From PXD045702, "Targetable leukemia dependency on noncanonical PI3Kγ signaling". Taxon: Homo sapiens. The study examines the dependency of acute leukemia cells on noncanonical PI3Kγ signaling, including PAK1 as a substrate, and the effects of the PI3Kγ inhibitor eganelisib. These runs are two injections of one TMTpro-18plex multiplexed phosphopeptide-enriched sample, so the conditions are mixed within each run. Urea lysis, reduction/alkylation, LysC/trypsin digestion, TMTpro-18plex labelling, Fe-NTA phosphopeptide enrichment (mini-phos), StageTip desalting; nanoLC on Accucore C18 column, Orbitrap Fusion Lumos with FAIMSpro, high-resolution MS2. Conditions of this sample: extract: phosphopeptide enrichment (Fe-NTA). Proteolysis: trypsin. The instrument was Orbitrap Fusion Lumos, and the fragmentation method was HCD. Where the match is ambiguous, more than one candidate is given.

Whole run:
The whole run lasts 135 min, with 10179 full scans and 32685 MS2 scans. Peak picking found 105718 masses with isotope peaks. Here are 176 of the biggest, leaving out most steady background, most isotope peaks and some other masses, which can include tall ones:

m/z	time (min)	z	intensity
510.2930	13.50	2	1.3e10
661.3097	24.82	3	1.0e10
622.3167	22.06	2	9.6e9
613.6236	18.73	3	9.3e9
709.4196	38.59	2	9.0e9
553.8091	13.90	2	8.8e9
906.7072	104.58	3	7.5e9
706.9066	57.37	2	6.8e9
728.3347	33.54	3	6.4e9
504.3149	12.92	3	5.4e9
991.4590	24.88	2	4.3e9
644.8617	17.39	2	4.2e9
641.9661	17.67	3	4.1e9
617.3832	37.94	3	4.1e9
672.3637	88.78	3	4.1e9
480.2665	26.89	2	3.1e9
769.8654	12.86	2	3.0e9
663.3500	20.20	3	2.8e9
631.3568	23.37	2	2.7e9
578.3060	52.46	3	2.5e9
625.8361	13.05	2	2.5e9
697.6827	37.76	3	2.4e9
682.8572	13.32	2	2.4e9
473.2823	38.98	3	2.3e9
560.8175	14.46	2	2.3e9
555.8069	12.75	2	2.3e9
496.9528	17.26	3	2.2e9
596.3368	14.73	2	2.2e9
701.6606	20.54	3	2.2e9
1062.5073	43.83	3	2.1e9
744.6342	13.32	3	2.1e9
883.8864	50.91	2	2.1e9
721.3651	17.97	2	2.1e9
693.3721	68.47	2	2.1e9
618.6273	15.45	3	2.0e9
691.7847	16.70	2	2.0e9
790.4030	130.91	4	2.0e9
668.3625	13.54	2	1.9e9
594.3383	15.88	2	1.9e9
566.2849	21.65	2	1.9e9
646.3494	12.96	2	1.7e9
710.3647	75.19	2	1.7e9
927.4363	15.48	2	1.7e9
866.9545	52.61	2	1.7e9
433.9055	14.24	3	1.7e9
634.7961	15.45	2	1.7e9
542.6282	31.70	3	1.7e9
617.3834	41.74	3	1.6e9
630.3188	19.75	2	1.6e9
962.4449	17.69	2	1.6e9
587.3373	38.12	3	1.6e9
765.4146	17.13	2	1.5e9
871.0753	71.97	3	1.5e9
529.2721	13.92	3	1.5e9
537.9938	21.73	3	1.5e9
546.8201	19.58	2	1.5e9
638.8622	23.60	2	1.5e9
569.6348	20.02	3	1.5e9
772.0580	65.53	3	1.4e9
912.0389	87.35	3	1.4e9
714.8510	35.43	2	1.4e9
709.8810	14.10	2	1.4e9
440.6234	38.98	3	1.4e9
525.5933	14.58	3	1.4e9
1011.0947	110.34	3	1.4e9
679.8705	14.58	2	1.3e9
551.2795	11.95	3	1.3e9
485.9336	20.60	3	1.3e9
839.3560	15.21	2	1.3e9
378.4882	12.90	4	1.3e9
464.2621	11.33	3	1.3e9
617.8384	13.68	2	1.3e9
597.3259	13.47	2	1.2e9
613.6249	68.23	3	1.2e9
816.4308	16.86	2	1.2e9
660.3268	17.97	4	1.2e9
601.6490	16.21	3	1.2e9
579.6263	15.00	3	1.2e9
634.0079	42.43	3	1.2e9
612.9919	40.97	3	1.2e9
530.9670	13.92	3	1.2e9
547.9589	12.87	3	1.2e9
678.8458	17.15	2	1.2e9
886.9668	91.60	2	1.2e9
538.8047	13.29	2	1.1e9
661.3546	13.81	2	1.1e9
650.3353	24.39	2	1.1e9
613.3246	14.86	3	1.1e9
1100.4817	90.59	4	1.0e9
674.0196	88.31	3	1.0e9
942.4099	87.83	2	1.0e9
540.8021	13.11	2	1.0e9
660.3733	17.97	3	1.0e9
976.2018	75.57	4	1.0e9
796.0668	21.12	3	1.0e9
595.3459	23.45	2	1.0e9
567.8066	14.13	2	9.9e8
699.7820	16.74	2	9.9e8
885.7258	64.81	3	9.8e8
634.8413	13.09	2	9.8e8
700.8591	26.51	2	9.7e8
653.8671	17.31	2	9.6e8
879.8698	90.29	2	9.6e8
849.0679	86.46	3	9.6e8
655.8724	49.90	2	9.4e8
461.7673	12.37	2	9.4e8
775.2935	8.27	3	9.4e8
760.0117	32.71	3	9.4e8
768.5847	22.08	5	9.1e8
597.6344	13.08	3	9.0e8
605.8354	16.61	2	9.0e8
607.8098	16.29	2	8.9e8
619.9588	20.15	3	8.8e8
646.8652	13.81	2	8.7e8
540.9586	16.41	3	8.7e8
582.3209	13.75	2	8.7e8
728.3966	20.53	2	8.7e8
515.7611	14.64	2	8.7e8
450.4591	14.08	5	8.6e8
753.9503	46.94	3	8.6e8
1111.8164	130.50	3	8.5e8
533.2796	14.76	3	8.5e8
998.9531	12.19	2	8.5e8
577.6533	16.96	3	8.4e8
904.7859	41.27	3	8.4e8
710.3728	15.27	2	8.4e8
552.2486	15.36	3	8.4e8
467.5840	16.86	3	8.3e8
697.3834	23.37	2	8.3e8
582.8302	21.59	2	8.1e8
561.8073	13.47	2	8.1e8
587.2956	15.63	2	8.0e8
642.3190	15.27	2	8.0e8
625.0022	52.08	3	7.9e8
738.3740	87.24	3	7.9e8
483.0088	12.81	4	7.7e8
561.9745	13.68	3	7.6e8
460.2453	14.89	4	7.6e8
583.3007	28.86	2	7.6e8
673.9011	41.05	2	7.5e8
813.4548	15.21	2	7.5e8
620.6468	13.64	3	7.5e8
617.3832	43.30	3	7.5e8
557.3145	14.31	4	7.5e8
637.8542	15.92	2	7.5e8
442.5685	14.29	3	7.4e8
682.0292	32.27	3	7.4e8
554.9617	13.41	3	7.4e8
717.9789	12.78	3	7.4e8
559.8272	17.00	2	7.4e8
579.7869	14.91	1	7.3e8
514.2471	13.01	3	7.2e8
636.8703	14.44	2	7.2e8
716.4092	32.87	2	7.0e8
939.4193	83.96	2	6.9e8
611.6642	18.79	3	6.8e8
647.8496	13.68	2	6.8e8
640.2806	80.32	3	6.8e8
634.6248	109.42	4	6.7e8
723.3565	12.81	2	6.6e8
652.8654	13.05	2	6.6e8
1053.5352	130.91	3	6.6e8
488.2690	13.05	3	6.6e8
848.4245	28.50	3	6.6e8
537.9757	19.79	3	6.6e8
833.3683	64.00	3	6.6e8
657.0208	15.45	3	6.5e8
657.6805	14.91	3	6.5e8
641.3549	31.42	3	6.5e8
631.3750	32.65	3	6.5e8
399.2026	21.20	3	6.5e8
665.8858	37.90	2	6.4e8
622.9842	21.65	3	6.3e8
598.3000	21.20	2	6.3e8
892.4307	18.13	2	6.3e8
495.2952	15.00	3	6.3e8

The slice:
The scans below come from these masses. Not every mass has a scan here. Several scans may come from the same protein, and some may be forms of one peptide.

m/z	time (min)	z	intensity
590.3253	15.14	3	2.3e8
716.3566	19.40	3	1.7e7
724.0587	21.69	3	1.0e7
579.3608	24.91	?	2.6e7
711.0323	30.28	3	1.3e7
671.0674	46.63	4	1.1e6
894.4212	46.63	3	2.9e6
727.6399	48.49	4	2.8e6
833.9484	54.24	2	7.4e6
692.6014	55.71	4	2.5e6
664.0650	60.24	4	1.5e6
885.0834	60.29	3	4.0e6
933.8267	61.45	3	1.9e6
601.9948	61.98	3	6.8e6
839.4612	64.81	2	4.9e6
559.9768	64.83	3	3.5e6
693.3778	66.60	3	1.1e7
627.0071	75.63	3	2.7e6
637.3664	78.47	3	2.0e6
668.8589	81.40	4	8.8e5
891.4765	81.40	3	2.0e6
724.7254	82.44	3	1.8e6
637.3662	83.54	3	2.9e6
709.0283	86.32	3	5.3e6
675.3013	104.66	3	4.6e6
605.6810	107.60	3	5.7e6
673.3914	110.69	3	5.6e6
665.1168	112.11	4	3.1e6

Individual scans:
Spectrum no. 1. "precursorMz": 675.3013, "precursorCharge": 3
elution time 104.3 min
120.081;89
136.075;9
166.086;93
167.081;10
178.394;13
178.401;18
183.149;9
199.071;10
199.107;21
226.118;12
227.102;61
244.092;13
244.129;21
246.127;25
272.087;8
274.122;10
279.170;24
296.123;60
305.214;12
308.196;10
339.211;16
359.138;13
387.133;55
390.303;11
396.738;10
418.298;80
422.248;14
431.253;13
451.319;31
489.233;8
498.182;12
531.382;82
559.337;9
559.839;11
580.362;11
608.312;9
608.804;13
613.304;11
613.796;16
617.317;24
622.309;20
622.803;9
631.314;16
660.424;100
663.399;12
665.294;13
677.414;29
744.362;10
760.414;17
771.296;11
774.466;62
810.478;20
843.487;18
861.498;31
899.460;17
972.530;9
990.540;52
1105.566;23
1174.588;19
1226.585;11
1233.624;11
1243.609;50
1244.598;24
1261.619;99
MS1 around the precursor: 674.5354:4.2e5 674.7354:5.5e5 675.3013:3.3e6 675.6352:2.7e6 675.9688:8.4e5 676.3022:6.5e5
Peak labels:
* 166.086 = y1
* 279.170 = y2
* 665.294 = y5
* 418.298 = b1
* 531.382 = b2
* 660.424 = b3
* 774.466 = b4
* 861.498 = b5
* 990.540 = b6
* 1105.566 = b7
* 843.487 = b5-H2O
* 972.530 = b6-H2O
* 1174.588 = b8-H2O
* 1261.619 = b9-H3PO4
* 390.303 = a1
* 199.107 = internal PE-CO
* 227.102 = internal PE
* 244.092 = internal EN
* 246.127 = internal C(+57.02)L-CO
* 274.122 = internal C(+57.02)L
* 387.133 = internal PEC(+57.02)
* 120.081 = immonium F
* 305.214 = intact tag
Rank 1: (+304.21)-ILENSEDSS(+79.97)PEC(+57.02)LF
Confidence: 55%
Other possibilities: (+304.21)-ILENSEDS(+79.97)SPEC(+57.02)LF (45%)
From: Lymphoid-specific helicase (HELLS, Q9NRZ9)

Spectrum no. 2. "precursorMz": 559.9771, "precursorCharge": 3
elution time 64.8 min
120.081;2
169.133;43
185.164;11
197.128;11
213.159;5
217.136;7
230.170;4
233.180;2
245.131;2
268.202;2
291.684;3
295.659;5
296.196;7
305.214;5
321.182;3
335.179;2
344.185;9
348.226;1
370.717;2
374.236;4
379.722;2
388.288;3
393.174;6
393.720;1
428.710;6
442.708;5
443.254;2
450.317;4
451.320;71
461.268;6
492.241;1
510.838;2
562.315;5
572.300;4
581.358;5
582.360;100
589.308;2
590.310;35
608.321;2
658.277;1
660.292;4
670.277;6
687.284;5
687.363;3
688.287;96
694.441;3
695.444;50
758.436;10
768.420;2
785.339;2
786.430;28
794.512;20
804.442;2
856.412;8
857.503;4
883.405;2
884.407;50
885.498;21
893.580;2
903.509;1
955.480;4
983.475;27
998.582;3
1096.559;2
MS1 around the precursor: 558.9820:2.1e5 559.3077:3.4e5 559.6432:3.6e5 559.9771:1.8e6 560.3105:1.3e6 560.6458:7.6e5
Peak labels:
* 451.320 = y1
* 582.360 = y2
* 291.684 = y2(2+)
* 695.444 = y3
* 348.226 = y3(2+)
* 794.512 = y4
* 893.580 = y5
* 688.287 = b3
* 785.339 = b4
* 884.407 = b5
* 983.475 = b6
* 1096.559 = b7
* 461.268 = b2-H3PO4
* 590.310 = b3-H3PO4
* 670.277 = b3-H2O
* 687.363 = b4-H3PO4
* 786.430 = b5-H3PO4
* 885.498 = b6-H3PO4
* 998.582 = b7-H3PO4
* 660.292 = a3
* 856.412 = a5
* 955.480 = a6
* 169.133 = internal PV-CO
* 185.164 = internal VI-CO
* 197.128 = internal PV
* 213.159 = internal VI
* 217.136 = internal IM-CO
* 245.131 = internal IM
* 296.196 = internal PVV
* 305.214 = intact tag
Rank 1: (+304.21)-S(+79.97)SEPVVIMK(+304.21)
Confidence: 90%
Other possibilities: (+304.21)-SS(+79.97)EPVVIMK(+304.21) (10%)
From: Proliferation marker protein Ki-67 (MKI67, P46013)

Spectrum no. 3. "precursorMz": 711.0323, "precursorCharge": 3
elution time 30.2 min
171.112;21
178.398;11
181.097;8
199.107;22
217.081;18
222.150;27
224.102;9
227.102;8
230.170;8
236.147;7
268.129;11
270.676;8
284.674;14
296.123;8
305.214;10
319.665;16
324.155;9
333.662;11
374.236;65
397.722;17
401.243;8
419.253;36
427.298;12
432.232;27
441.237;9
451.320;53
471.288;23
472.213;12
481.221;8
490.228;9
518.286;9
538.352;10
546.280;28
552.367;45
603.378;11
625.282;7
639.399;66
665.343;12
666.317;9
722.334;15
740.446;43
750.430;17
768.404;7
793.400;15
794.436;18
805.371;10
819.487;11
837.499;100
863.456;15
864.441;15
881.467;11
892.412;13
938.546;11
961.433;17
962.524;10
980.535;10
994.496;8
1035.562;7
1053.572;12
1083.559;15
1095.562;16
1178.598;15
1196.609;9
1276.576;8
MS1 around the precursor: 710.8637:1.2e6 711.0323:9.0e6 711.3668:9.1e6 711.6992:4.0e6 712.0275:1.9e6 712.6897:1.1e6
Peak labels:
* 451.320 = y1
* 552.367 = y2
* 639.399 = y3
* 740.446 = y4
* 837.499 = y5
* 419.253 = y5(2+)
* 938.546 = y6
* 1053.572 = y7
* 472.213 = b1
* 666.317 = b3
* 892.412 = b5
* 819.487 = y5-H2O
* 1035.562 = y7-H2O
* 518.286 = y7-H2O(2+)
* 471.288 = b2-H3PO4
* 794.436 = b5-H3PO4
* 881.467 = b6-H3PO4
* 961.433 = b6-H2O
* 980.535 = b7-H3PO4
* 1095.562 = b8-H3PO4
* 1196.609 = b9-H3PO4
* 1276.576 = b9-H2O
* 171.112 = internal TP-CO
* 181.097 = internal TP-H2O
* 199.107 = internal TP
* 217.081 = internal ES
* 227.102 = internal PE
* 324.155 = internal PPE
* 625.282 = internal PPESVD
* 305.214 = intact tag
Rank 1: (+304.21)-S(+79.97)PPPESVDTPTSTK(+304.21)
Confidence: 99%
From: Proliferation marker protein Ki-67 (MKI67, P46013)

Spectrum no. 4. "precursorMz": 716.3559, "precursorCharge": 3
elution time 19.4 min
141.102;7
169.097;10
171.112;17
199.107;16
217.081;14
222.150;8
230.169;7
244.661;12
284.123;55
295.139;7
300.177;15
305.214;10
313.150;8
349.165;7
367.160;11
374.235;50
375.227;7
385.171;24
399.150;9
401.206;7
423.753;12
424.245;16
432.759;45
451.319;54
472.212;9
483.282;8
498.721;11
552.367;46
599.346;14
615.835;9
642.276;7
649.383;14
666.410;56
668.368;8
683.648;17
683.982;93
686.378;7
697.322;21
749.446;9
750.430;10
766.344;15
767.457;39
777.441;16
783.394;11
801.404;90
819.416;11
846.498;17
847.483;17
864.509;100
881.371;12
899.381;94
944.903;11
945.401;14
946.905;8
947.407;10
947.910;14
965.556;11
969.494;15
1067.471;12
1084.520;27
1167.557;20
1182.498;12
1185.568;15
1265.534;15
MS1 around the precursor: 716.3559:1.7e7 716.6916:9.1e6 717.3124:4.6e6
Peak labels:
* 451.319 = y1
* 552.367 = y2
* 666.410 = y3
* 767.457 = y4
* 864.509 = y5
* 432.759 = y5(2+)
* 965.556 = y6
* 483.282 = y6(2+)
* 472.212 = b1
* 697.322 = b3
* 899.381 = b5
* 1067.471 = b7
* 1182.498 = b8
* 649.383 = y3-NH3
* 749.446 = y4-H2O
* 750.430 = y4-NH3
* 375.227 = y4-H2O(2+)
* 846.498 = y5-H2O
* 847.483 = y5-NH3
* 423.753 = y5-H2O(2+)
* 424.245 = y5-NH3(2+)
* 615.835 = y9-H2O(2+)
* 599.346 = b3-H3PO4
* 686.378 = b4-H3PO4
* 766.344 = b4-H2O
* 801.404 = b5-H3PO4
* 881.371 = b5-H2O
* 969.494 = b7-H3PO4
* 1084.520 = b8-H3PO4
* 1185.568 = b9-H3PO4
* 1265.534 = b9-H2O
* 141.102 = internal PA-CO
* 169.097 = internal PA
* 171.112 = internal TP-CO
* 199.107 = internal TP
* 217.081 = internal DT
* 284.123 = internal DPA
* 295.139 = internal PQS-H2O
* 313.150 = internal PQS
* 385.171 = internal PADT
* 399.150 = internal DPAD
* 305.214 = intact tag
Rank 1: (+304.21)-S(+79.97)PQSDPADTPTNTK(+304.21)
Confidence: 99%
From: Proliferation marker protein Ki-67 (MKI67, P46013)

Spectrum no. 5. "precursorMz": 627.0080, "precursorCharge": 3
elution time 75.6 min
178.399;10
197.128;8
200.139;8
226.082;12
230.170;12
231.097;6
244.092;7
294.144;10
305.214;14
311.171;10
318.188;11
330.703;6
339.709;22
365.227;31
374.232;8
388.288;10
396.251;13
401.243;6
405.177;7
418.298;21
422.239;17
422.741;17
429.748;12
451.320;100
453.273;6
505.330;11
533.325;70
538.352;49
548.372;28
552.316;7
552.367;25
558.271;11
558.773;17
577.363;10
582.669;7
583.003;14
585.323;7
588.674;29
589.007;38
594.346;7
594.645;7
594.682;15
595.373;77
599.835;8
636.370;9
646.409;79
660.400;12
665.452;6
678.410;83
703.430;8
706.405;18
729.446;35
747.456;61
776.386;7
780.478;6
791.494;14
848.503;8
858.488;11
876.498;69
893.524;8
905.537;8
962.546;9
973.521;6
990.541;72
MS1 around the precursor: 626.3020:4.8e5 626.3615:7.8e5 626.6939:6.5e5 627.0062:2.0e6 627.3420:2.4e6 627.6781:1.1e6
Peak labels:
* 451.320 = y1
* 538.352 = y2
* 595.373 = y3
* 776.386 = y4
* 418.298 = b1
* 533.325 = b2
* 646.409 = b3
* 747.456 = b4
* 876.498 = b5
* 990.541 = b6
* 577.363 = y3-H2O
* 678.410 = y4-H3PO4
* 339.709 = y4-H3PO4(2+)
* 791.494 = y5-H3PO4
* 396.251 = y5-H3PO4(2+)
* 905.537 = y6-H3PO4
* 453.273 = y6-H3PO4(2+)
* 558.271 = y7-NH3(2+)
* 729.446 = b4-H2O
* 858.488 = b5-H2O
* 973.521 = b6-NH3
* 505.330 = a2
* 848.503 = a5
* 962.546 = a6
* 594.346 = precursor-H3PO4(3+)
* 226.082 = internal EN-H2O
* 231.097 = internal TE
* 244.092 = internal EN
* 305.214 = intact tag
* 594.682 = precursor-H3PO4(3+) isotope
Rank 1: (+304.21)-LDLTENLT(+79.97)GSK(+304.21)
Confidence: 99%
From: Proliferation marker protein Ki-67 (MKI67, P46013)

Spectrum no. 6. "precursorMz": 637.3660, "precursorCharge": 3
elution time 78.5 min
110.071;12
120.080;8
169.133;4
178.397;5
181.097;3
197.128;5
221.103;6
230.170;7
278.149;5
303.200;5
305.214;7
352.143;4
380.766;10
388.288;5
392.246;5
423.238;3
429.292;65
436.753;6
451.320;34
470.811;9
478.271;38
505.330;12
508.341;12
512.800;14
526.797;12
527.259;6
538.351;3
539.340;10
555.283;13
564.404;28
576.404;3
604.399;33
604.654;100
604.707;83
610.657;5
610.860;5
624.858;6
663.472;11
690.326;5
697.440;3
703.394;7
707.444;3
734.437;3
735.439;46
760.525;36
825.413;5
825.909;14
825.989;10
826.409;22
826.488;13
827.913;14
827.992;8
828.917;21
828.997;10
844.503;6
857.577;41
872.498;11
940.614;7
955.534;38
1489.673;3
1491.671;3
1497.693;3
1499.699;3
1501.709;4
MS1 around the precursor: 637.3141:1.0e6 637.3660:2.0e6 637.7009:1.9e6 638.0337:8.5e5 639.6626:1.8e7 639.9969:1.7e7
Peak labels:
* 451.320 = y1
* 564.404 = y2
* 663.472 = y3
* 760.525 = y4
* 380.766 = y4(2+)
* 857.577 = y5
* 429.292 = y5(2+)
* 392.246 = b1
* 505.330 = b2
* 604.399 = b3
* 735.439 = b4
* 872.498 = b5
* 436.753 = b5(2+)
* 527.259 = b6(2+)
* 940.614 = y6-H3PO4
* 470.811 = y6-H3PO4(2+)
* 539.340 = y7-H3PO4(2+)
* 955.534 = b6-H3PO4
* 478.271 = b6-H3PO4(2+)
* 526.797 = b7-H3PO4(2+)
* 624.858 = b9-H3PO4(2+)
* 576.404 = a3
* 707.444 = a4
* 844.503 = a5
* 604.707 = precursor-H3PO4(3+)
* 169.133 = internal PV-CO
* 197.128 = internal PV
* 110.071 = immonium H
* 305.214 = intact tag
Rank 1: (+304.21)-SLVMHT(+79.97)PPVLK(+304.21)
Confidence: 99%
From: Proliferation marker protein Ki-67 (MKI67, P46013)

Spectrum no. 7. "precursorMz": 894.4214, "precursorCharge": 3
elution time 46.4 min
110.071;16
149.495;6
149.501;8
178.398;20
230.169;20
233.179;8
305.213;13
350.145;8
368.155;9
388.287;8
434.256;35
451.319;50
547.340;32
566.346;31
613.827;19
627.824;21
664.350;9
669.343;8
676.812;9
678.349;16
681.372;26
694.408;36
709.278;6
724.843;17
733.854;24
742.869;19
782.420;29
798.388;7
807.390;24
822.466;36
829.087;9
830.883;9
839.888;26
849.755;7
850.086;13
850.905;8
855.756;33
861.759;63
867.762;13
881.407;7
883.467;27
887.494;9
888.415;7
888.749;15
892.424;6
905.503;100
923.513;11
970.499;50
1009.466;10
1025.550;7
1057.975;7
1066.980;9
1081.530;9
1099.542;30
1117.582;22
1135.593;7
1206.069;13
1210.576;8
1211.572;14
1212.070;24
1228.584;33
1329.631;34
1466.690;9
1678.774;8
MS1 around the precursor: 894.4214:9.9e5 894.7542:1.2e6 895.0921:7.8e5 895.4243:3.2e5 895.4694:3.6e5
Peak labels:
* 451.319 = y1
* 566.346 = y2
* 681.372 = y3
* 782.420 = y4
* 883.467 = y5
* 970.499 = y6
* 1099.542 = y7
* 1228.584 = y8
* 1329.631 = y9
* 1466.690 = y10
* 733.854 = y10(2+)
* 1678.774 = y12
* 839.888 = y12(2+)
* 434.256 = b1
* 547.340 = b2
* 694.408 = b3
* 822.466 = b4
* 676.812 = b8(2+)
* 664.350 = y3-NH3
* 1081.530 = y7-H2O
* 1210.576 = y8-H2O
* 724.843 = y10-H2O(2+)
* 830.883 = y12-H2O(2+)
* 881.407 = y13-H3PO4(2+)
* 905.503 = b5-H3PO4
* 1117.582 = b7-H3PO4
* 627.824 = b8-H3PO4(2+)
* 678.349 = b9-H3PO4(2+)
* 742.869 = b10-H3PO4(2+)
* 807.390 = b11-H3PO4(2+)
* 850.905 = b12-H3PO4(2+)
* 1009.466 = b15-H3PO4(2+)
* 1066.980 = b16-H3PO4(2+)
* 861.759 = precursor-H3PO4(3+)
* 888.415 = precursor-H2O(3+)
* 888.749 = precursor-NH3(3+)
* 350.145 = internal PDH
* 368.155 = internal HTE
* 709.278 = internal PDHTEE
* 110.071 = immonium H
* 305.213 = intact tag
Rank 1: (+304.21)-ELFQT(+79.97)PDHTEESTTDDK(+304.21)
Confidence: 99%
From: Proliferation marker protein Ki-67 (MKI67, P46013)

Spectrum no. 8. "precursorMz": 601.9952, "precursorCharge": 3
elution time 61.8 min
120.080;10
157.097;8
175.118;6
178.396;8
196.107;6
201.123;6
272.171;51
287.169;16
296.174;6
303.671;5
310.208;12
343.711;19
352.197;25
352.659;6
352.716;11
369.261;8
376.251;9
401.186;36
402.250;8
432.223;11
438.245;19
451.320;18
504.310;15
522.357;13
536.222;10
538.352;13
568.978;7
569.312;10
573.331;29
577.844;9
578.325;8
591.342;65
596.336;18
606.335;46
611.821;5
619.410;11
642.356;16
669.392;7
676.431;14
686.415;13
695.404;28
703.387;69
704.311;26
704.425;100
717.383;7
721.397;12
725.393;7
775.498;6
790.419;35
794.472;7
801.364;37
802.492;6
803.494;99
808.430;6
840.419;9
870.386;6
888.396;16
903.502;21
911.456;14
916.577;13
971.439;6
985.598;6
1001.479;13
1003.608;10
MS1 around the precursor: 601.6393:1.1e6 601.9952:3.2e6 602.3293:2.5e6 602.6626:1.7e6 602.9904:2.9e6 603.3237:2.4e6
Peak labels:
* 175.118 = y1
* 272.171 = y2
* 536.222 = y4
* 704.311 = y6
* 352.659 = y6(2+)
* 801.364 = y7
* 401.186 = y7(2+)
* 888.396 = y8
* 1001.479 = y9
* 376.251 = b1
* 504.310 = b2
* 591.342 = b3
* 704.425 = b4
* 803.494 = b5
* 916.577 = b6
* 1003.608 = b7
* 438.245 = y4-H3PO4
* 606.335 = y6-H3PO4
* 303.671 = y6-H3PO4(2+)
* 703.387 = y7-H3PO4
* 352.197 = y7-H3PO4(2+)
* 790.419 = y8-H3PO4
* 870.386 = y8-H2O
* 903.502 = y9-H3PO4
* 573.331 = b3-H2O
* 686.415 = b4-H2O
* 985.598 = b7-H2O
* 676.431 = a4
* 775.498 = a5
* 201.123 = internal SL
Rank 1: (+304.21)-AQSLVISPPAPS(+79.97)PR
Confidence: 99%
From: Proliferation marker protein Ki-67 (MKI67, P46013)

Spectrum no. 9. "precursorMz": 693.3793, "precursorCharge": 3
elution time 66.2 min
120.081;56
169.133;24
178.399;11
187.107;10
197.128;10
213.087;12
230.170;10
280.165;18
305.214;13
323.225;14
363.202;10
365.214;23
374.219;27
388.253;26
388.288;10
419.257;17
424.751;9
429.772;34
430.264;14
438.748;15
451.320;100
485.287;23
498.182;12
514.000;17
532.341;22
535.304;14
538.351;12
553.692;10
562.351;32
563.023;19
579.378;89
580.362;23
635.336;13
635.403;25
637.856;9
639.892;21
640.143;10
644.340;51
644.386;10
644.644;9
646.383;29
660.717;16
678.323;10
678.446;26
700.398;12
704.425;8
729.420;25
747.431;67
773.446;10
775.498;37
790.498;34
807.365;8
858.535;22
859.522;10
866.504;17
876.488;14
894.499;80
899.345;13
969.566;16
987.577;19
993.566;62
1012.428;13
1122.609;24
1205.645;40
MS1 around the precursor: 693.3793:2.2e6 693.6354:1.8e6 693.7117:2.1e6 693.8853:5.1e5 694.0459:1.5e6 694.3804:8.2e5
Peak labels:
* 451.320 = y1
* 579.378 = y2
* 678.446 = y3
* 775.498 = y4
* 388.253 = y4(2+)
* 419.257 = b1
* 532.341 = b2
* 646.383 = b3
* 747.431 = b4
* 894.499 = b5
* 993.566 = b6
* 1122.609 = b7
* 562.351 = y2-NH3
* 858.535 = y5-H3PO4
* 429.772 = y5-H3PO4(2+)
* 987.577 = y6-H3PO4
* 729.420 = b4-H2O
* 876.488 = b5-H2O
* 1205.645 = b8-H3PO4
* 866.504 = a5
* 660.717 = precursor-H3PO4(3+)
* 169.133 = internal PV-CO
* 197.128 = internal PV
* 120.081 = immonium F
* 305.214 = intact tag
Rank 1: (+304.21)-NINTFVET(+79.97)PVQK(+304.21)
Confidence: 99%
From: Proliferation marker protein Ki-67 (MKI67, P46013)

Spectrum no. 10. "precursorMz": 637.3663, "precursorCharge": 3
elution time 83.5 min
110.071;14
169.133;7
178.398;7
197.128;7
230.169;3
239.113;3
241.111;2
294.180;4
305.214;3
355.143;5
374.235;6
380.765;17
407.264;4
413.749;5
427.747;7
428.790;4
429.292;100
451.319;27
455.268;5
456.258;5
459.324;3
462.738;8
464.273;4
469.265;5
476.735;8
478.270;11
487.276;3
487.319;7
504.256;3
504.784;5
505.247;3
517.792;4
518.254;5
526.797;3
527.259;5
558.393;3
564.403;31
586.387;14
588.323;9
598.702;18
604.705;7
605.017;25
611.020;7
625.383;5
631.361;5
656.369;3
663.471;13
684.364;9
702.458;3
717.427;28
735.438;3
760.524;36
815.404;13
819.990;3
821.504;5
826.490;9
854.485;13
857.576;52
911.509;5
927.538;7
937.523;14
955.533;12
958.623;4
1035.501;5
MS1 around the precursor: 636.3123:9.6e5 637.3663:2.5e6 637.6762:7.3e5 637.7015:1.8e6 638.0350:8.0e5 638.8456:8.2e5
The same precursor as scan 6, but 5 min later. A modification may sit on another residue here, which would move the fragments between the two sites. The peaks in common include scan 6's b6(2+), y1, y2, y3, y4, y4(2+), y5 and y5(2+).
Peak labels:
* 451.319 = y1
* 564.403 = y2
* 663.471 = y3
* 760.524 = y4
* 380.765 = y4(2+)
* 857.576 = y5
* 429.292 = y5(2+)
* 958.623 = y6
* 684.364 = b3
* 815.404 = b4
* 476.735 = b5(2+)
* 527.259 = b6(2+)
* 487.319 = b2-H3PO4
* 586.387 = b3-H3PO4
* 717.427 = b4-H3PO4
* 854.485 = b5-H3PO4
* 427.747 = b5-H3PO4(2+)
* 955.533 = b6-H3PO4
* 1035.501 = b6-H2O
* 478.270 = b6-H3PO4(2+)
* 518.254 = b6-H2O(2+)
* 526.797 = b7-H3PO4(2+)
* 656.369 = a3
* 604.705 = precursor-H3PO4(3+)
* 631.361 = precursor-H2O(3+)
* 169.133 = internal PV-CO
* 197.128 = internal PV
* 239.113 = internal HT
* 294.180 = internal PPV
* 407.264 = internal PPVL
* 110.071 = immonium H
* 305.214 = intact tag
Rank 1: (+304.21)-S(+79.97)LVMHTPPVLK(+304.21)
Confidence: 99%
From: Proliferation marker protein Ki-67 (MKI67, P46013)

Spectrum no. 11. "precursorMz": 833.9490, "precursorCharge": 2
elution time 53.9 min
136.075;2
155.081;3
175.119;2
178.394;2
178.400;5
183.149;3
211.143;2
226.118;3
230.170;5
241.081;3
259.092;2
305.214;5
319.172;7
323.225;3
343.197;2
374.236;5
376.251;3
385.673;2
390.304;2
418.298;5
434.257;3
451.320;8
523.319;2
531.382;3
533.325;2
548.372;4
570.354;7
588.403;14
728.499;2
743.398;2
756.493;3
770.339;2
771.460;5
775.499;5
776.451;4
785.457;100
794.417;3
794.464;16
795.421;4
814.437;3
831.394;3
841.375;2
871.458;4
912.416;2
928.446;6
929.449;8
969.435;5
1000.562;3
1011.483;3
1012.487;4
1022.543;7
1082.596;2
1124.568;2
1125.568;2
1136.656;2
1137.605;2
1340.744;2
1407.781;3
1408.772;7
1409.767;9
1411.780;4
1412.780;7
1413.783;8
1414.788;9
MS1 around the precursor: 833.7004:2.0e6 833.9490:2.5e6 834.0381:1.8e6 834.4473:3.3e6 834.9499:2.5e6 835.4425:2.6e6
Peak labels:
* 451.320 = y1
* 775.499 = y4
* 376.251 = b1
* 523.319 = b2
* 794.417 = b5-H3PO4
* 305.214 = intact tag
Rank 1: (+304.21)-AFMGT(+79.97)PVQK(+304.21)
Confidence: 90%
From: Proliferation marker protein Ki-67 (MKI67, P46013)

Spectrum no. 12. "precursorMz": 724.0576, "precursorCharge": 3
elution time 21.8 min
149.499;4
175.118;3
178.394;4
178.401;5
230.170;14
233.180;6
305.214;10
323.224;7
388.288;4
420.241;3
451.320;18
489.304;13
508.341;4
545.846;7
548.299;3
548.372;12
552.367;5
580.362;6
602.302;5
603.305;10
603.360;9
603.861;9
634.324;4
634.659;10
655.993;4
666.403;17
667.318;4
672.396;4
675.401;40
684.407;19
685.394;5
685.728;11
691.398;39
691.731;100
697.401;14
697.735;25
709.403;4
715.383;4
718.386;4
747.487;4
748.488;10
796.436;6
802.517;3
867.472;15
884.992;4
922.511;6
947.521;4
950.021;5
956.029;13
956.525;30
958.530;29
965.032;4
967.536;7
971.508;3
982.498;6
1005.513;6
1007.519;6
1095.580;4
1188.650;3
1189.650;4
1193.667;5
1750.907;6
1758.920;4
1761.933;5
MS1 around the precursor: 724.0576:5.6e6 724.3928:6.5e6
Peak labels:
* 451.320 = y1
* 580.362 = y2
* 709.403 = y3
* 796.436 = y4
* 867.472 = y5
* 982.498 = y6
* 1095.580 = y7
* 548.299 = y7(2+)
* 1188.650 = b5
* 489.304 = b4-H3PO4(2+)
* 545.846 = b5-H3PO4(2+)
* 603.360 = b6-H3PO4(2+)
* 691.398 = precursor-H3PO4(3+)
* 718.386 = precursor-NH3(3+)
* 305.214 = intact tag
* 603.861 = b6-H3PO4(2+) isotope
* 1189.650 = b5 isotope
Rank 1: (+304.21)-GK(+304.21)NS(+79.97)IDASEEK(+304.21)
Confidence: 99%
From: Lymphoid-specific helicase (HELLS, Q9NRZ9)

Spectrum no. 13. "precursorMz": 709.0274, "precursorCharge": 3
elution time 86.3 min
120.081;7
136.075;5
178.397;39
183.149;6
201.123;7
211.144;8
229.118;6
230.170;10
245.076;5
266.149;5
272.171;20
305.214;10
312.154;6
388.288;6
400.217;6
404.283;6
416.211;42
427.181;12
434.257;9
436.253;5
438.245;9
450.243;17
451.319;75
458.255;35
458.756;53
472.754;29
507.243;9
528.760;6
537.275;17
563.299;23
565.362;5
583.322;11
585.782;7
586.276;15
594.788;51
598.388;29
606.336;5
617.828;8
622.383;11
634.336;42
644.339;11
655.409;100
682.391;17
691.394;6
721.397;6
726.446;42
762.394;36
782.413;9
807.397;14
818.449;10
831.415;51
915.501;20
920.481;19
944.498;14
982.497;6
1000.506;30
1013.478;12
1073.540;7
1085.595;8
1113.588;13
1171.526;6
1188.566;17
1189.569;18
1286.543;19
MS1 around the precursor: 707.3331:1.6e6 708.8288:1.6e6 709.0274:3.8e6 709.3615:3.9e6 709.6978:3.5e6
Peak labels:
* 451.319 = y1
* 598.388 = y2
* 655.409 = y3
* 726.446 = y4
* 434.257 = b1
* 563.299 = b2
* 634.336 = b3
* 762.394 = b4
* 1171.526 = b7
* 1286.543 = b8
* 831.415 = b5-H3PO4
* 944.498 = b6-H3PO4
* 1073.540 = b7-H3PO4
* 1188.566 = b8-H3PO4
* 606.336 = a3
* 201.123 = internal DL-CO
* 229.118 = internal DL
* 245.076 = internal ED
* 120.081 = immonium F
* 305.214 = intact tag
* 1189.569 = b8-H3PO4 isotope
Rank 1: (+304.21)-EEAQS(+79.97)LEDLAGFK(+304.21)
Confidence: 99%
From: Proliferation marker protein Ki-67 (MKI67, P46013)

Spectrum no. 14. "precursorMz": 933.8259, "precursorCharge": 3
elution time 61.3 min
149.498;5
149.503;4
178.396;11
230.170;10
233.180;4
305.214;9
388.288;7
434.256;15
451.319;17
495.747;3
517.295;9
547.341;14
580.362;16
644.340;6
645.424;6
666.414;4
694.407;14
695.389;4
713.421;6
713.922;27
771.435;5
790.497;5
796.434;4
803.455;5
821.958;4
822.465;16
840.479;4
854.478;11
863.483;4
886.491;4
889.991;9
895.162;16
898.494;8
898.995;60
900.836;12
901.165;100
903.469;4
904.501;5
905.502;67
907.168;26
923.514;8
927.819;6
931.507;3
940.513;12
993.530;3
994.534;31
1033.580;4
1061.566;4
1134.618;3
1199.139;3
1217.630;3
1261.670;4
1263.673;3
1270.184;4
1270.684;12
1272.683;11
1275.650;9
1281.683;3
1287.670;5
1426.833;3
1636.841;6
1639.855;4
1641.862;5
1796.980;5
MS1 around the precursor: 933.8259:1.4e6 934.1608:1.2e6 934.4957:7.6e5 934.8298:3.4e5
Peak labels:
* 451.319 = y1
* 580.362 = y2
* 695.389 = y3
* 796.434 = y4
* 994.534 = y6
* 1426.833 = y7
* 713.922 = y7(2+)
* 771.435 = y8(2+)
* 821.958 = y9(2+)
* 1796.980 = y11
* 898.995 = y11(2+)
* 434.256 = b1
* 547.341 = b2
* 694.407 = b3
* 822.465 = b4
* 903.469 = b10(2+)
* 889.991 = y11-H2O(2+)
* 940.513 = y12-H3PO4(2+)
* 1134.618 = y15-H3PO4(2+)
* 905.502 = b5-H3PO4
* 1275.650 = b9-H3PO4
* 854.478 = b10-H3PO4(2+)
* 1061.566 = b14-H3PO4(2+)
* 666.414 = a3
* 901.165 = precursor-H3PO4(3+)
* 927.819 = precursor-H2O(3+)
* 803.455 = internal PGTDK(+304.21)
* 305.214 = intact tag
Rank 1: (+304.21)-ELFQT(+79.97)PGTDK(+304.21)PTTDEK(+304.21)
Confidence: 98%
From: Proliferation marker protein Ki-67 (MKI67, P46013)

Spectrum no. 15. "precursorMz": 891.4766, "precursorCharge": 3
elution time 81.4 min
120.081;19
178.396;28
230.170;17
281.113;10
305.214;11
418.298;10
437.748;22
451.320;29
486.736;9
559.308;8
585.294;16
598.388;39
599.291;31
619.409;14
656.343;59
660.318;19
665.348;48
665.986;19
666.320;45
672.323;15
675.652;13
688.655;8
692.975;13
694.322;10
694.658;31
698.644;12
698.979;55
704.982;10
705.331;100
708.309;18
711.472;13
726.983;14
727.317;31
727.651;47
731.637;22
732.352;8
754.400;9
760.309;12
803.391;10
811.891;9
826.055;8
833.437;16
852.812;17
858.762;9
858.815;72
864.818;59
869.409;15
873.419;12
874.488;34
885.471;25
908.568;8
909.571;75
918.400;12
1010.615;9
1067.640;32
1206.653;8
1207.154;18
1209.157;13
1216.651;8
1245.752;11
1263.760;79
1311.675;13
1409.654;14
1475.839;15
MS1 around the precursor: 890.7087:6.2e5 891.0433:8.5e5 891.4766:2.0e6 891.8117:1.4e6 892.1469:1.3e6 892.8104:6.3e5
Peak labels:
* 451.320 = y1
* 598.388 = y2
* 711.472 = y3
* 909.571 = y5
* 1010.615 = y6
* 1067.640 = y7
* 1263.760 = y9
* 1475.839 = y11
* 418.298 = b1
* 486.736 = b5(2+)
* 599.291 = b7(2+)
* 1409.654 = b9
* 705.331 = b9(2+)
* 803.391 = b11(2+)
* 1245.752 = y9-H2O
* 874.488 = b5-H3PO4
* 437.748 = b5-H3PO4(2+)
* 1311.675 = b9-H3PO4
* 656.343 = b9-H3PO4(2+)
* 754.400 = b11-H3PO4(2+)
* 833.437 = b13-H3PO4(2+)
* 873.419 = b13-H2O(2+)
* 858.815 = precursor-H3PO4(3+)
* 885.471 = precursor-H2O(3+)
* 120.081 = immonium F
* 305.214 = intact tag
Rank 1: (+304.21)-IAC(+57.02)RS(+79.97)PQPDPVGTPTIFK(+304.21)
Confidence: 99%
From: Proliferation marker protein Ki-67 (MKI67, P46013)

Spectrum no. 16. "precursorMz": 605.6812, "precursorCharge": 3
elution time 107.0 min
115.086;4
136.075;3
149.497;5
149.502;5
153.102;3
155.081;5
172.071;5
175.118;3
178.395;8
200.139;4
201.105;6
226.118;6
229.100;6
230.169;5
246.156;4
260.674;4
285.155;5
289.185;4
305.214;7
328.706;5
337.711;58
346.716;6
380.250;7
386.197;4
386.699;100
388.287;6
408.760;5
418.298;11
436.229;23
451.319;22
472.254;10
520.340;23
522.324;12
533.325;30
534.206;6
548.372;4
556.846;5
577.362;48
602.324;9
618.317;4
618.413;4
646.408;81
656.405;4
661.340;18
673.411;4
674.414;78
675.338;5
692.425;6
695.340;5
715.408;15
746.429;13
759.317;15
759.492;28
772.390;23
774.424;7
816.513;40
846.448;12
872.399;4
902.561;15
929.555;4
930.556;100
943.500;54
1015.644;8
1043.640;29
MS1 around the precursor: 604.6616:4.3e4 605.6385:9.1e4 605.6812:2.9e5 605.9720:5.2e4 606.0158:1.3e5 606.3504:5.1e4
Peak labels:
* 451.319 = y1
* 618.317 = y2
* 675.338 = y3
* 772.390 = y4
* 386.699 = y4(2+)
* 418.298 = b1
* 533.325 = b2
* 646.408 = b3
* 759.492 = b4
* 816.513 = b5
* 930.556 = b6
* 1043.640 = b7
* 520.340 = y2-H3PO4
* 260.674 = y2-H3PO4(2+)
* 577.362 = y3-H3PO4
* 289.185 = y3-H3PO4(2+)
* 674.414 = y4-H3PO4
* 337.711 = y4-H3PO4(2+)
* 618.413 = a3
* 902.561 = a6
* 1015.644 = a7
* 155.081 = internal PG
* 172.071 = internal GN
* 285.155 = internal LGN
* 305.214 = intact tag
Rank 1: (+304.21)-LDLLGNLPGS(+79.97)K(+304.21)
Confidence: 99%
From: Proliferation marker protein Ki-67 (MKI67, P46013)

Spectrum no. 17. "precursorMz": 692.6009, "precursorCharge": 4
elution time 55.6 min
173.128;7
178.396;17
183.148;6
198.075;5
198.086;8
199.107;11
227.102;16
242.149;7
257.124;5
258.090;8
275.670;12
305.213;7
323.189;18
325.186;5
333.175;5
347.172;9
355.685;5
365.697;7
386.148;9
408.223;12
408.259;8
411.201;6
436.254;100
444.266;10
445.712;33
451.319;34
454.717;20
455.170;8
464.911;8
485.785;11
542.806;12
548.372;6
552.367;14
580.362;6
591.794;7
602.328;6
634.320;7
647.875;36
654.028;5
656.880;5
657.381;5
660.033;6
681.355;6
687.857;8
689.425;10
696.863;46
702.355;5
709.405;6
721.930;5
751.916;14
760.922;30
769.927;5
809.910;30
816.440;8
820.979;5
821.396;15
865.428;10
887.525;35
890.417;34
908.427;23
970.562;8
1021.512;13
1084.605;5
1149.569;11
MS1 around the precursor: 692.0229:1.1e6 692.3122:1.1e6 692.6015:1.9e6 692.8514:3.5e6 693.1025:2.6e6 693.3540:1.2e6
Peak labels:
* 451.319 = y1
* 552.367 = y2
* 689.425 = y3
* 887.525 = y5
* 444.266 = y5(2+)
* 591.794 = y7(2+)
* 696.863 = y9(2+)
* 464.911 = y9(3+)
* 809.910 = y11(2+)
* 436.254 = b1
* 821.396 = b4
* 908.427 = b5
* 1021.512 = b6
* 1149.569 = b7
* 970.562 = y6-H3PO4
* 485.785 = y6-H3PO4(2+)
* 1084.605 = y7-H3PO4
* 542.806 = y7-H3PO4(2+)
* 647.875 = y9-H3PO4(2+)
* 687.857 = y9-H2O(2+)
* 760.922 = y11-H3PO4(2+)
* 865.428 = y12-NH3(2+)
* 890.417 = b5-H2O
* 408.259 = a1
* 199.107 = internal PT
* 227.102 = internal PE
* 242.149 = internal LQ
* 258.090 = internal PC(+57.02)
* 325.186 = internal PIN
* 386.148 = internal PC(+57.02)Q
* 305.213 = intact tag
Rank 1: (+304.21)-MPC(+57.02)QSLQPEPINT(+79.97)PTHTK(+304.21)
Confidence: 99%
From: Proliferation marker protein Ki-67 (MKI67, P46013)

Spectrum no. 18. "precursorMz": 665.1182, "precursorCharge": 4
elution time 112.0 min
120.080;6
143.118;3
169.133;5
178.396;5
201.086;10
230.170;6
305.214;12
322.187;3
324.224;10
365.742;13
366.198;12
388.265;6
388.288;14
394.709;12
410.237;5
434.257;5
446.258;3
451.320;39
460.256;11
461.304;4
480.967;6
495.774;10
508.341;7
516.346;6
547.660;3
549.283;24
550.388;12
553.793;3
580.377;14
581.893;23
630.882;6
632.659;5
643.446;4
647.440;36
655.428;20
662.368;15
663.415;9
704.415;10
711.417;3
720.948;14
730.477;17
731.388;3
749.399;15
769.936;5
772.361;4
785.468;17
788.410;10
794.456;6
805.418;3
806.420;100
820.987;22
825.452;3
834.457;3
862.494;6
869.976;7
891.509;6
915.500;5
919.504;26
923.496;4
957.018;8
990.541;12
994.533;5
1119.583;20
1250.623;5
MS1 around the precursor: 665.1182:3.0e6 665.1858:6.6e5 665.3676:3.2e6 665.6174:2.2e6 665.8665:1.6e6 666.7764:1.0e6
Peak labels:
* 451.320 = y1
* 550.388 = y2
* 647.440 = y3
* 324.224 = y3(2+)
* 630.882 = y5(2+)
* 704.415 = y6(2+)
* 769.936 = y7(2+)
* 834.457 = y8(2+)
* 869.976 = y9(2+)
* 434.257 = b1
* 549.283 = b2
* 662.368 = b3
* 749.399 = b4
* 806.420 = b5
* 919.504 = b6
* 990.541 = b7
* 1119.583 = b8
* 1250.623 = b9
* 915.500 = b11(2+)
* 730.477 = y4-H3PO4
* 365.742 = y4-H3PO4(2+)
* 581.893 = y5-H3PO4(2+)
* 655.428 = y6-H3PO4(2+)
* 720.948 = y7-H3PO4(2+)
* 785.468 = y8-H3PO4(2+)
* 825.452 = y8-H2O(2+)
* 820.987 = y9-H3PO4(2+)
* 731.388 = b4-H2O
* 788.410 = b5-H2O
* 957.018 = b12-H3PO4(2+)
* 891.509 = a6
* 201.086 = internal AE
* 580.377 = internal FK(+304.21)
* 711.417 = internal MFK(+304.21)
* 120.080 = immonium F
* 305.214 = intact tag
Rank 1: (+304.21)-EDLSGIAEMFK(+304.21)T(+79.97)PVK(+304.21)
Confidence: 99%
From: Proliferation marker protein Ki-67 (MKI67, P46013)

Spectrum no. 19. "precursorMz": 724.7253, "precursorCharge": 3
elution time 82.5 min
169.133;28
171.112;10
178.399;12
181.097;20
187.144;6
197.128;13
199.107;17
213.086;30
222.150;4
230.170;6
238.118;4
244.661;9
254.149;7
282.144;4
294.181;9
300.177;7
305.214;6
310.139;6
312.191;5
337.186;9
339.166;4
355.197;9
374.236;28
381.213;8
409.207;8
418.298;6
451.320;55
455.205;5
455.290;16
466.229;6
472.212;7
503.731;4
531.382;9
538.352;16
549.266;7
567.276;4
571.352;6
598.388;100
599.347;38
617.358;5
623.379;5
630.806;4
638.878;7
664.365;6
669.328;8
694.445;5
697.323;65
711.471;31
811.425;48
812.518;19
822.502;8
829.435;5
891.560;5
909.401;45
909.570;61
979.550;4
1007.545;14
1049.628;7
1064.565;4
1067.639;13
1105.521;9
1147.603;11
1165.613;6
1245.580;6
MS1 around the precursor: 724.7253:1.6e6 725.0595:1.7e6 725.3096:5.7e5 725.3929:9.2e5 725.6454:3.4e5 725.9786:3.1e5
Compared with scan 15, the neutral mass is about 500.25 Da lighter. Recurring here: scan 15's y1, y2, y3, y5 and y7. Moved by the same mass: scan 15's b9 to 909.401 (b5 here).
Peak labels:
* 451.320 = y1
* 598.388 = y2
* 711.471 = y3
* 812.518 = y4
* 909.570 = y5
* 455.290 = y5(2+)
* 1067.639 = y7
* 472.212 = b1
* 697.323 = b3
* 909.401 = b5
* 1105.521 = b7
* 694.445 = y3-NH3
* 891.560 = y5-H2O
* 1049.628 = y7-H2O
* 623.379 = y9-H2O(2+)
* 599.347 = b3-H3PO4
* 811.425 = b5-H3PO4
* 1007.545 = b7-H3PO4
* 1064.565 = b8-H3PO4
* 1165.613 = b9-H3PO4
* 1245.580 = b9-H2O
* 669.328 = a3
* 169.133 = internal PV-CO
* 171.112 = internal TP-CO
* 181.097 = internal TP-H2O
* 197.128 = internal PV
* 199.107 = internal TP
* 213.086 = internal PD
* 254.149 = internal PVG
* 294.181 = internal PTI-H2O
* 310.139 = internal PDP
* 312.191 = internal PTI
* 355.197 = internal PVGT
* 409.207 = internal PDPV
* 466.229 = internal PDPVG
* 567.276 = internal PDPVGT
* 305.214 = intact tag
Rank 1: (+304.21)-S(+79.97)PQPDPVGTPTIFK(+304.21)
Confidence: 99%
From: Proliferation marker protein Ki-67 (MKI67, P46013)

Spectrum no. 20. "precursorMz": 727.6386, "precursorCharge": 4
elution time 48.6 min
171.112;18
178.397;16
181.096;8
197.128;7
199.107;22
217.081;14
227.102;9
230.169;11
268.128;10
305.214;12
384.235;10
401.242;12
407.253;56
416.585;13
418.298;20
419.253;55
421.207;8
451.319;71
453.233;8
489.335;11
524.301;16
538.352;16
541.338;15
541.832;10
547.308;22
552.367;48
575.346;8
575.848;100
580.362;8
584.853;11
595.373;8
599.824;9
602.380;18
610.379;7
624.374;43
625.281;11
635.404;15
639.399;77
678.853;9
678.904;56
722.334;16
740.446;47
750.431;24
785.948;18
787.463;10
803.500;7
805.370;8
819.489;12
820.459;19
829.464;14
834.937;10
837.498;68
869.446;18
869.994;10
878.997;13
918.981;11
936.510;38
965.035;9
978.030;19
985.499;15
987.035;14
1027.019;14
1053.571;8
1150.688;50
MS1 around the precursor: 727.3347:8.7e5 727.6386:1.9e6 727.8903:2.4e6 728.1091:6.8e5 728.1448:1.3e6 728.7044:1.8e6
Compared with scan 3, this peptide measures about 776.45 Da heavier. The peaks in common include scan 3's y1, y2, y3, y4, y5, y5(2+) and y7.
Peak labels:
* 451.319 = y1
* 552.367 = y2
* 639.399 = y3
* 740.446 = y4
* 837.498 = y5
* 419.253 = y5(2+)
* 1053.571 = y7
* 418.298 = b1
* 489.335 = b2
* 541.338 = b4(2+)
* 834.937 = b9(2+)
* 985.499 = b12(2+)
* 819.489 = y5-H2O
* 1150.688 = b5-H3PO4
* 575.848 = b5-H3PO4(2+)
* 624.374 = b6-H3PO4(2+)
* 785.948 = b9-H3PO4(2+)
* 829.464 = b10-H3PO4(2+)
* 869.446 = b10-H2O(2+)
* 878.997 = b11-H3PO4(2+)
* 918.981 = b11-H2O(2+)
* 936.510 = b12-H3PO4(2+)
* 987.035 = b13-H3PO4(2+)
* 1027.019 = b13-H2O(2+)
* 171.112 = internal TP-CO
* 181.096 = internal TP-H2O
* 199.107 = internal TP
* 217.081 = internal ES
* 227.102 = internal PE
* 421.207 = internal PPPE
* 625.281 = internal PPESVD
* 305.214 = intact tag
Rank 1: (+304.21)-IAC(+57.02)K(+304.21)S(+79.97)PPPESVDTPTSTK(+304.21)
Confidence: 99%
From: Proliferation marker protein Ki-67 (MKI67, P46013)

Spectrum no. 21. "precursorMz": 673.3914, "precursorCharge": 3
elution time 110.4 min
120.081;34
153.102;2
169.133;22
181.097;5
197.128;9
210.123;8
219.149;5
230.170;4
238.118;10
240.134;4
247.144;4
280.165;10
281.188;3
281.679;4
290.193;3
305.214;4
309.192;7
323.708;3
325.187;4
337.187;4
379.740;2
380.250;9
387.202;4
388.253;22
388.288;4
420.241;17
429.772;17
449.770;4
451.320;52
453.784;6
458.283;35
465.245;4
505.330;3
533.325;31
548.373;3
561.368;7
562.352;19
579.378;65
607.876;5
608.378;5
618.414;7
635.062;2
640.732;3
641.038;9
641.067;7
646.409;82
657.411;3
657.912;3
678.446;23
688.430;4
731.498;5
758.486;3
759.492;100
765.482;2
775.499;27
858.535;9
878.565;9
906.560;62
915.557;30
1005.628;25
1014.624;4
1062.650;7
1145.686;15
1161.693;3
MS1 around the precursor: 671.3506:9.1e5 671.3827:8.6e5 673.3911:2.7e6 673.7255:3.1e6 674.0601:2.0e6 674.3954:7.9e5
Peak labels:
* 451.320 = y1
* 579.378 = y2
* 290.193 = y2(2+)
* 678.446 = y3
* 775.499 = y4
* 388.253 = y4(2+)
* 420.241 = b1
* 533.325 = b2
* 646.409 = b3
* 759.492 = b4
* 906.560 = b5
* 1005.628 = b6
* 1062.650 = b7
* 561.368 = y2-H2O
* 562.352 = y2-NH3
* 281.679 = y2-NH3(2+)
* 379.740 = y4-NH3(2+)
* 858.535 = y5-H3PO4
* 429.772 = y5-H3PO4(2+)
* 915.557 = y6-H3PO4
* 458.283 = y6-H3PO4(2+)
* 1014.624 = y7-H3PO4
* 1161.693 = y8-H3PO4
* 1145.686 = b8-H3PO4
* 505.330 = a2
* 618.414 = a3
* 731.498 = a4
* 878.565 = a5
* 640.732 = precursor-H3PO4(3+)
* 169.133 = internal PV-CO
* 197.128 = internal PV
* 219.149 = internal FV-CO
* 247.144 = internal FV
* 325.187 = internal PVQ
* 120.081 = immonium F
* 305.214 = intact tag
Rank 1: (+304.21)-DIIIFVGT(+79.97)PVQK(+304.21)
Confidence: 99%
From: Proliferation marker protein Ki-67 (MKI67, P46013)

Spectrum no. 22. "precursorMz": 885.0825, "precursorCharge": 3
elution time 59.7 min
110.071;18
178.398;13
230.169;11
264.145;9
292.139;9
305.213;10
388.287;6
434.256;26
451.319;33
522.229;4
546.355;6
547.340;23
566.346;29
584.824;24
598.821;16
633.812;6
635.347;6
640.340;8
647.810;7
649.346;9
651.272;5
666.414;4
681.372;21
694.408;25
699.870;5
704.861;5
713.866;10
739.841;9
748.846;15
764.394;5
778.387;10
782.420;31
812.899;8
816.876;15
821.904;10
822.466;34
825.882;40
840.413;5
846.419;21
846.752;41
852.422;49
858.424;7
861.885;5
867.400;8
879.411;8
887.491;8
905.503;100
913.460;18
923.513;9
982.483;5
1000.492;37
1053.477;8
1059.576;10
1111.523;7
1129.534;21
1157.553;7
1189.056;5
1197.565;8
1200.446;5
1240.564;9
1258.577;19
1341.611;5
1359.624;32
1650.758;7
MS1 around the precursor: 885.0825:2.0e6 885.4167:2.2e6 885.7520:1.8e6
Peak labels:
* 451.319 = y1
* 566.346 = y2
* 681.372 = y3
* 782.420 = y4
* 913.460 = y5
* 1000.492 = y6
* 1129.534 = y7
* 1258.577 = y8
* 1359.624 = y9
* 748.846 = y10(2+)
* 1650.758 = y12
* 825.882 = y12(2+)
* 434.256 = b1
* 547.340 = b2
* 694.408 = b3
* 822.466 = b4
* 1157.553 = b7
* 647.810 = b8(2+)
* 982.483 = y6-H2O
* 1111.523 = y7-H2O
* 1240.564 = y8-H2O
* 1341.611 = y9-H2O
* 739.841 = y10-H2O(2+)
* 816.876 = y12-H2O(2+)
* 867.400 = y13-H3PO4(2+)
* 905.503 = b5-H3PO4
* 1059.576 = b7-H3PO4
* 598.821 = b8-H3PO4(2+)
* 649.346 = b9-H3PO4(2+)
* 713.866 = b10-H3PO4(2+)
* 778.387 = b11-H3PO4(2+)
* 821.904 = b12-H3PO4(2+)
* 861.885 = b12-H2O(2+)
* 666.414 = a3
* 852.422 = precursor-H3PO4(3+)
* 879.411 = precursor-NH3(3+)
* 292.139 = internal PGH
* 522.229 = internal PGHTE
* 651.272 = internal PGHTEE
* 110.071 = immonium H
* 305.213 = intact tag
Rank 1: (+304.21)-ELFQT(+79.97)PGHTEESMTDDK(+304.21)
Confidence: 99%
From: Proliferation marker protein Ki-67 (MKI67, P46013)

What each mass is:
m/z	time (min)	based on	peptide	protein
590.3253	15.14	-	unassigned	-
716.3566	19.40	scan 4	(+304.21)-S(+79.97)PQSDPADTPTNTK(+304.21)	MKI67
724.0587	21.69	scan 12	(+304.21)-GK(+304.21)NS(+79.97)IDASEEK(+304.21)	HELLS
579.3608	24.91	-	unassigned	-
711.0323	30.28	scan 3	(+304.21)-S(+79.97)PPPESVDTPTSTK(+304.21)	MKI67
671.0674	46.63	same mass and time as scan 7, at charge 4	(+304.21)-ELFQT(+79.97)PDHTEESTTDDK(+304.21)	MKI67
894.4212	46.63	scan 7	(+304.21)-ELFQT(+79.97)PDHTEESTTDDK(+304.21)	MKI67
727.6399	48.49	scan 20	(+304.21)-IAC(+57.02)K(+304.21)S(+79.97)PPPESVDTPTSTK(+304.21)	MKI67
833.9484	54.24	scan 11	(+304.21)-AFMGT(+79.97)PVQK(+304.21)	MKI67
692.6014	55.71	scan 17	(+304.21)-MPC(+57.02)QSLQPEPINT(+79.97)PTHTK(+304.21)	MKI67
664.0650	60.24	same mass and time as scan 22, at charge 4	(+304.21)-ELFQT(+79.97)PGHTEESMTDDK(+304.21)	MKI67
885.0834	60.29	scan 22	(+304.21)-ELFQT(+79.97)PGHTEESMTDDK(+304.21)	MKI67
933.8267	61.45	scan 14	(+304.21)-ELFQT(+79.97)PGTDK(+304.21)PTTDEK(+304.21)	MKI67
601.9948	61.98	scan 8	(+304.21)-AQSLVISPPAPS(+79.97)PR	MKI67
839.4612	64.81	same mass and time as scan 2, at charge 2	(+304.21)-S(+79.97)SEPVVIMK(+304.21) (site uncertain)	MKI67
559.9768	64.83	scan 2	(+304.21)-S(+79.97)SEPVVIMK(+304.21) (site uncertain)	MKI67
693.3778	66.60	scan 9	(+304.21)-NINTFVET(+79.97)PVQK(+304.21)	MKI67
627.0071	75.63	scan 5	(+304.21)-LDLTENLT(+79.97)GSK(+304.21)	MKI67
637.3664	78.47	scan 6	(+304.21)-SLVMHT(+79.97)PPVLK(+304.21)	MKI67
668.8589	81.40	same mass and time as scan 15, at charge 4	(+304.21)-IAC(+57.02)RS(+79.97)PQPDPVGTPTIFK(+304.21)	MKI67
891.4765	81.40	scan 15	(+304.21)-IAC(+57.02)RS(+79.97)PQPDPVGTPTIFK(+304.21)	MKI67
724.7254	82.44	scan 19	(+304.21)-S(+79.97)PQPDPVGTPTIFK(+304.21)	MKI67
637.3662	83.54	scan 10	(+304.21)-S(+79.97)LVMHTPPVLK(+304.21)	MKI67
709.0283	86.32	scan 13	(+304.21)-EEAQS(+79.97)LEDLAGFK(+304.21)	MKI67
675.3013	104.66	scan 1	(+304.21)-ILENSEDSS(+79.97)PEC(+57.02)LF (site uncertain)	HELLS
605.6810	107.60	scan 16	(+304.21)-LDLLGNLPGS(+79.97)K(+304.21)	MKI67
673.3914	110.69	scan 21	(+304.21)-DIIIFVGT(+79.97)PVQK(+304.21)	MKI67
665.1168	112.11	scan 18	(+304.21)-EDLSGIAEMFK(+304.21)T(+79.97)PVK(+304.21)	MKI67

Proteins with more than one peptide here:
- Scans 1 and 12: 2 peptides of Lymphoid-specific helicase (HELLS, Q9NRZ9). These scans cover residues 112-122 and 825-838 of its 838 residues.
- Scans 2, 3, 4, 5, 6, 7, 8, 9, 10, 11, 13, 14, 15, 16, 17, 18, 19, 20, 21 and 22: 19 peptides of Proliferation marker protein Ki-67 (MKI67, P46013). These scans cover residues 538-548, 573-586, 750-764, 1005-1022, 1094-1106, 1127-1144, 1189-1197, 1308-1330, 1861-1874, 1928-1938, 1959-1975, 2081-2097, 2219-2236, 2321-2336, 2399-2410 and 3041-3049 of its 3256 residues.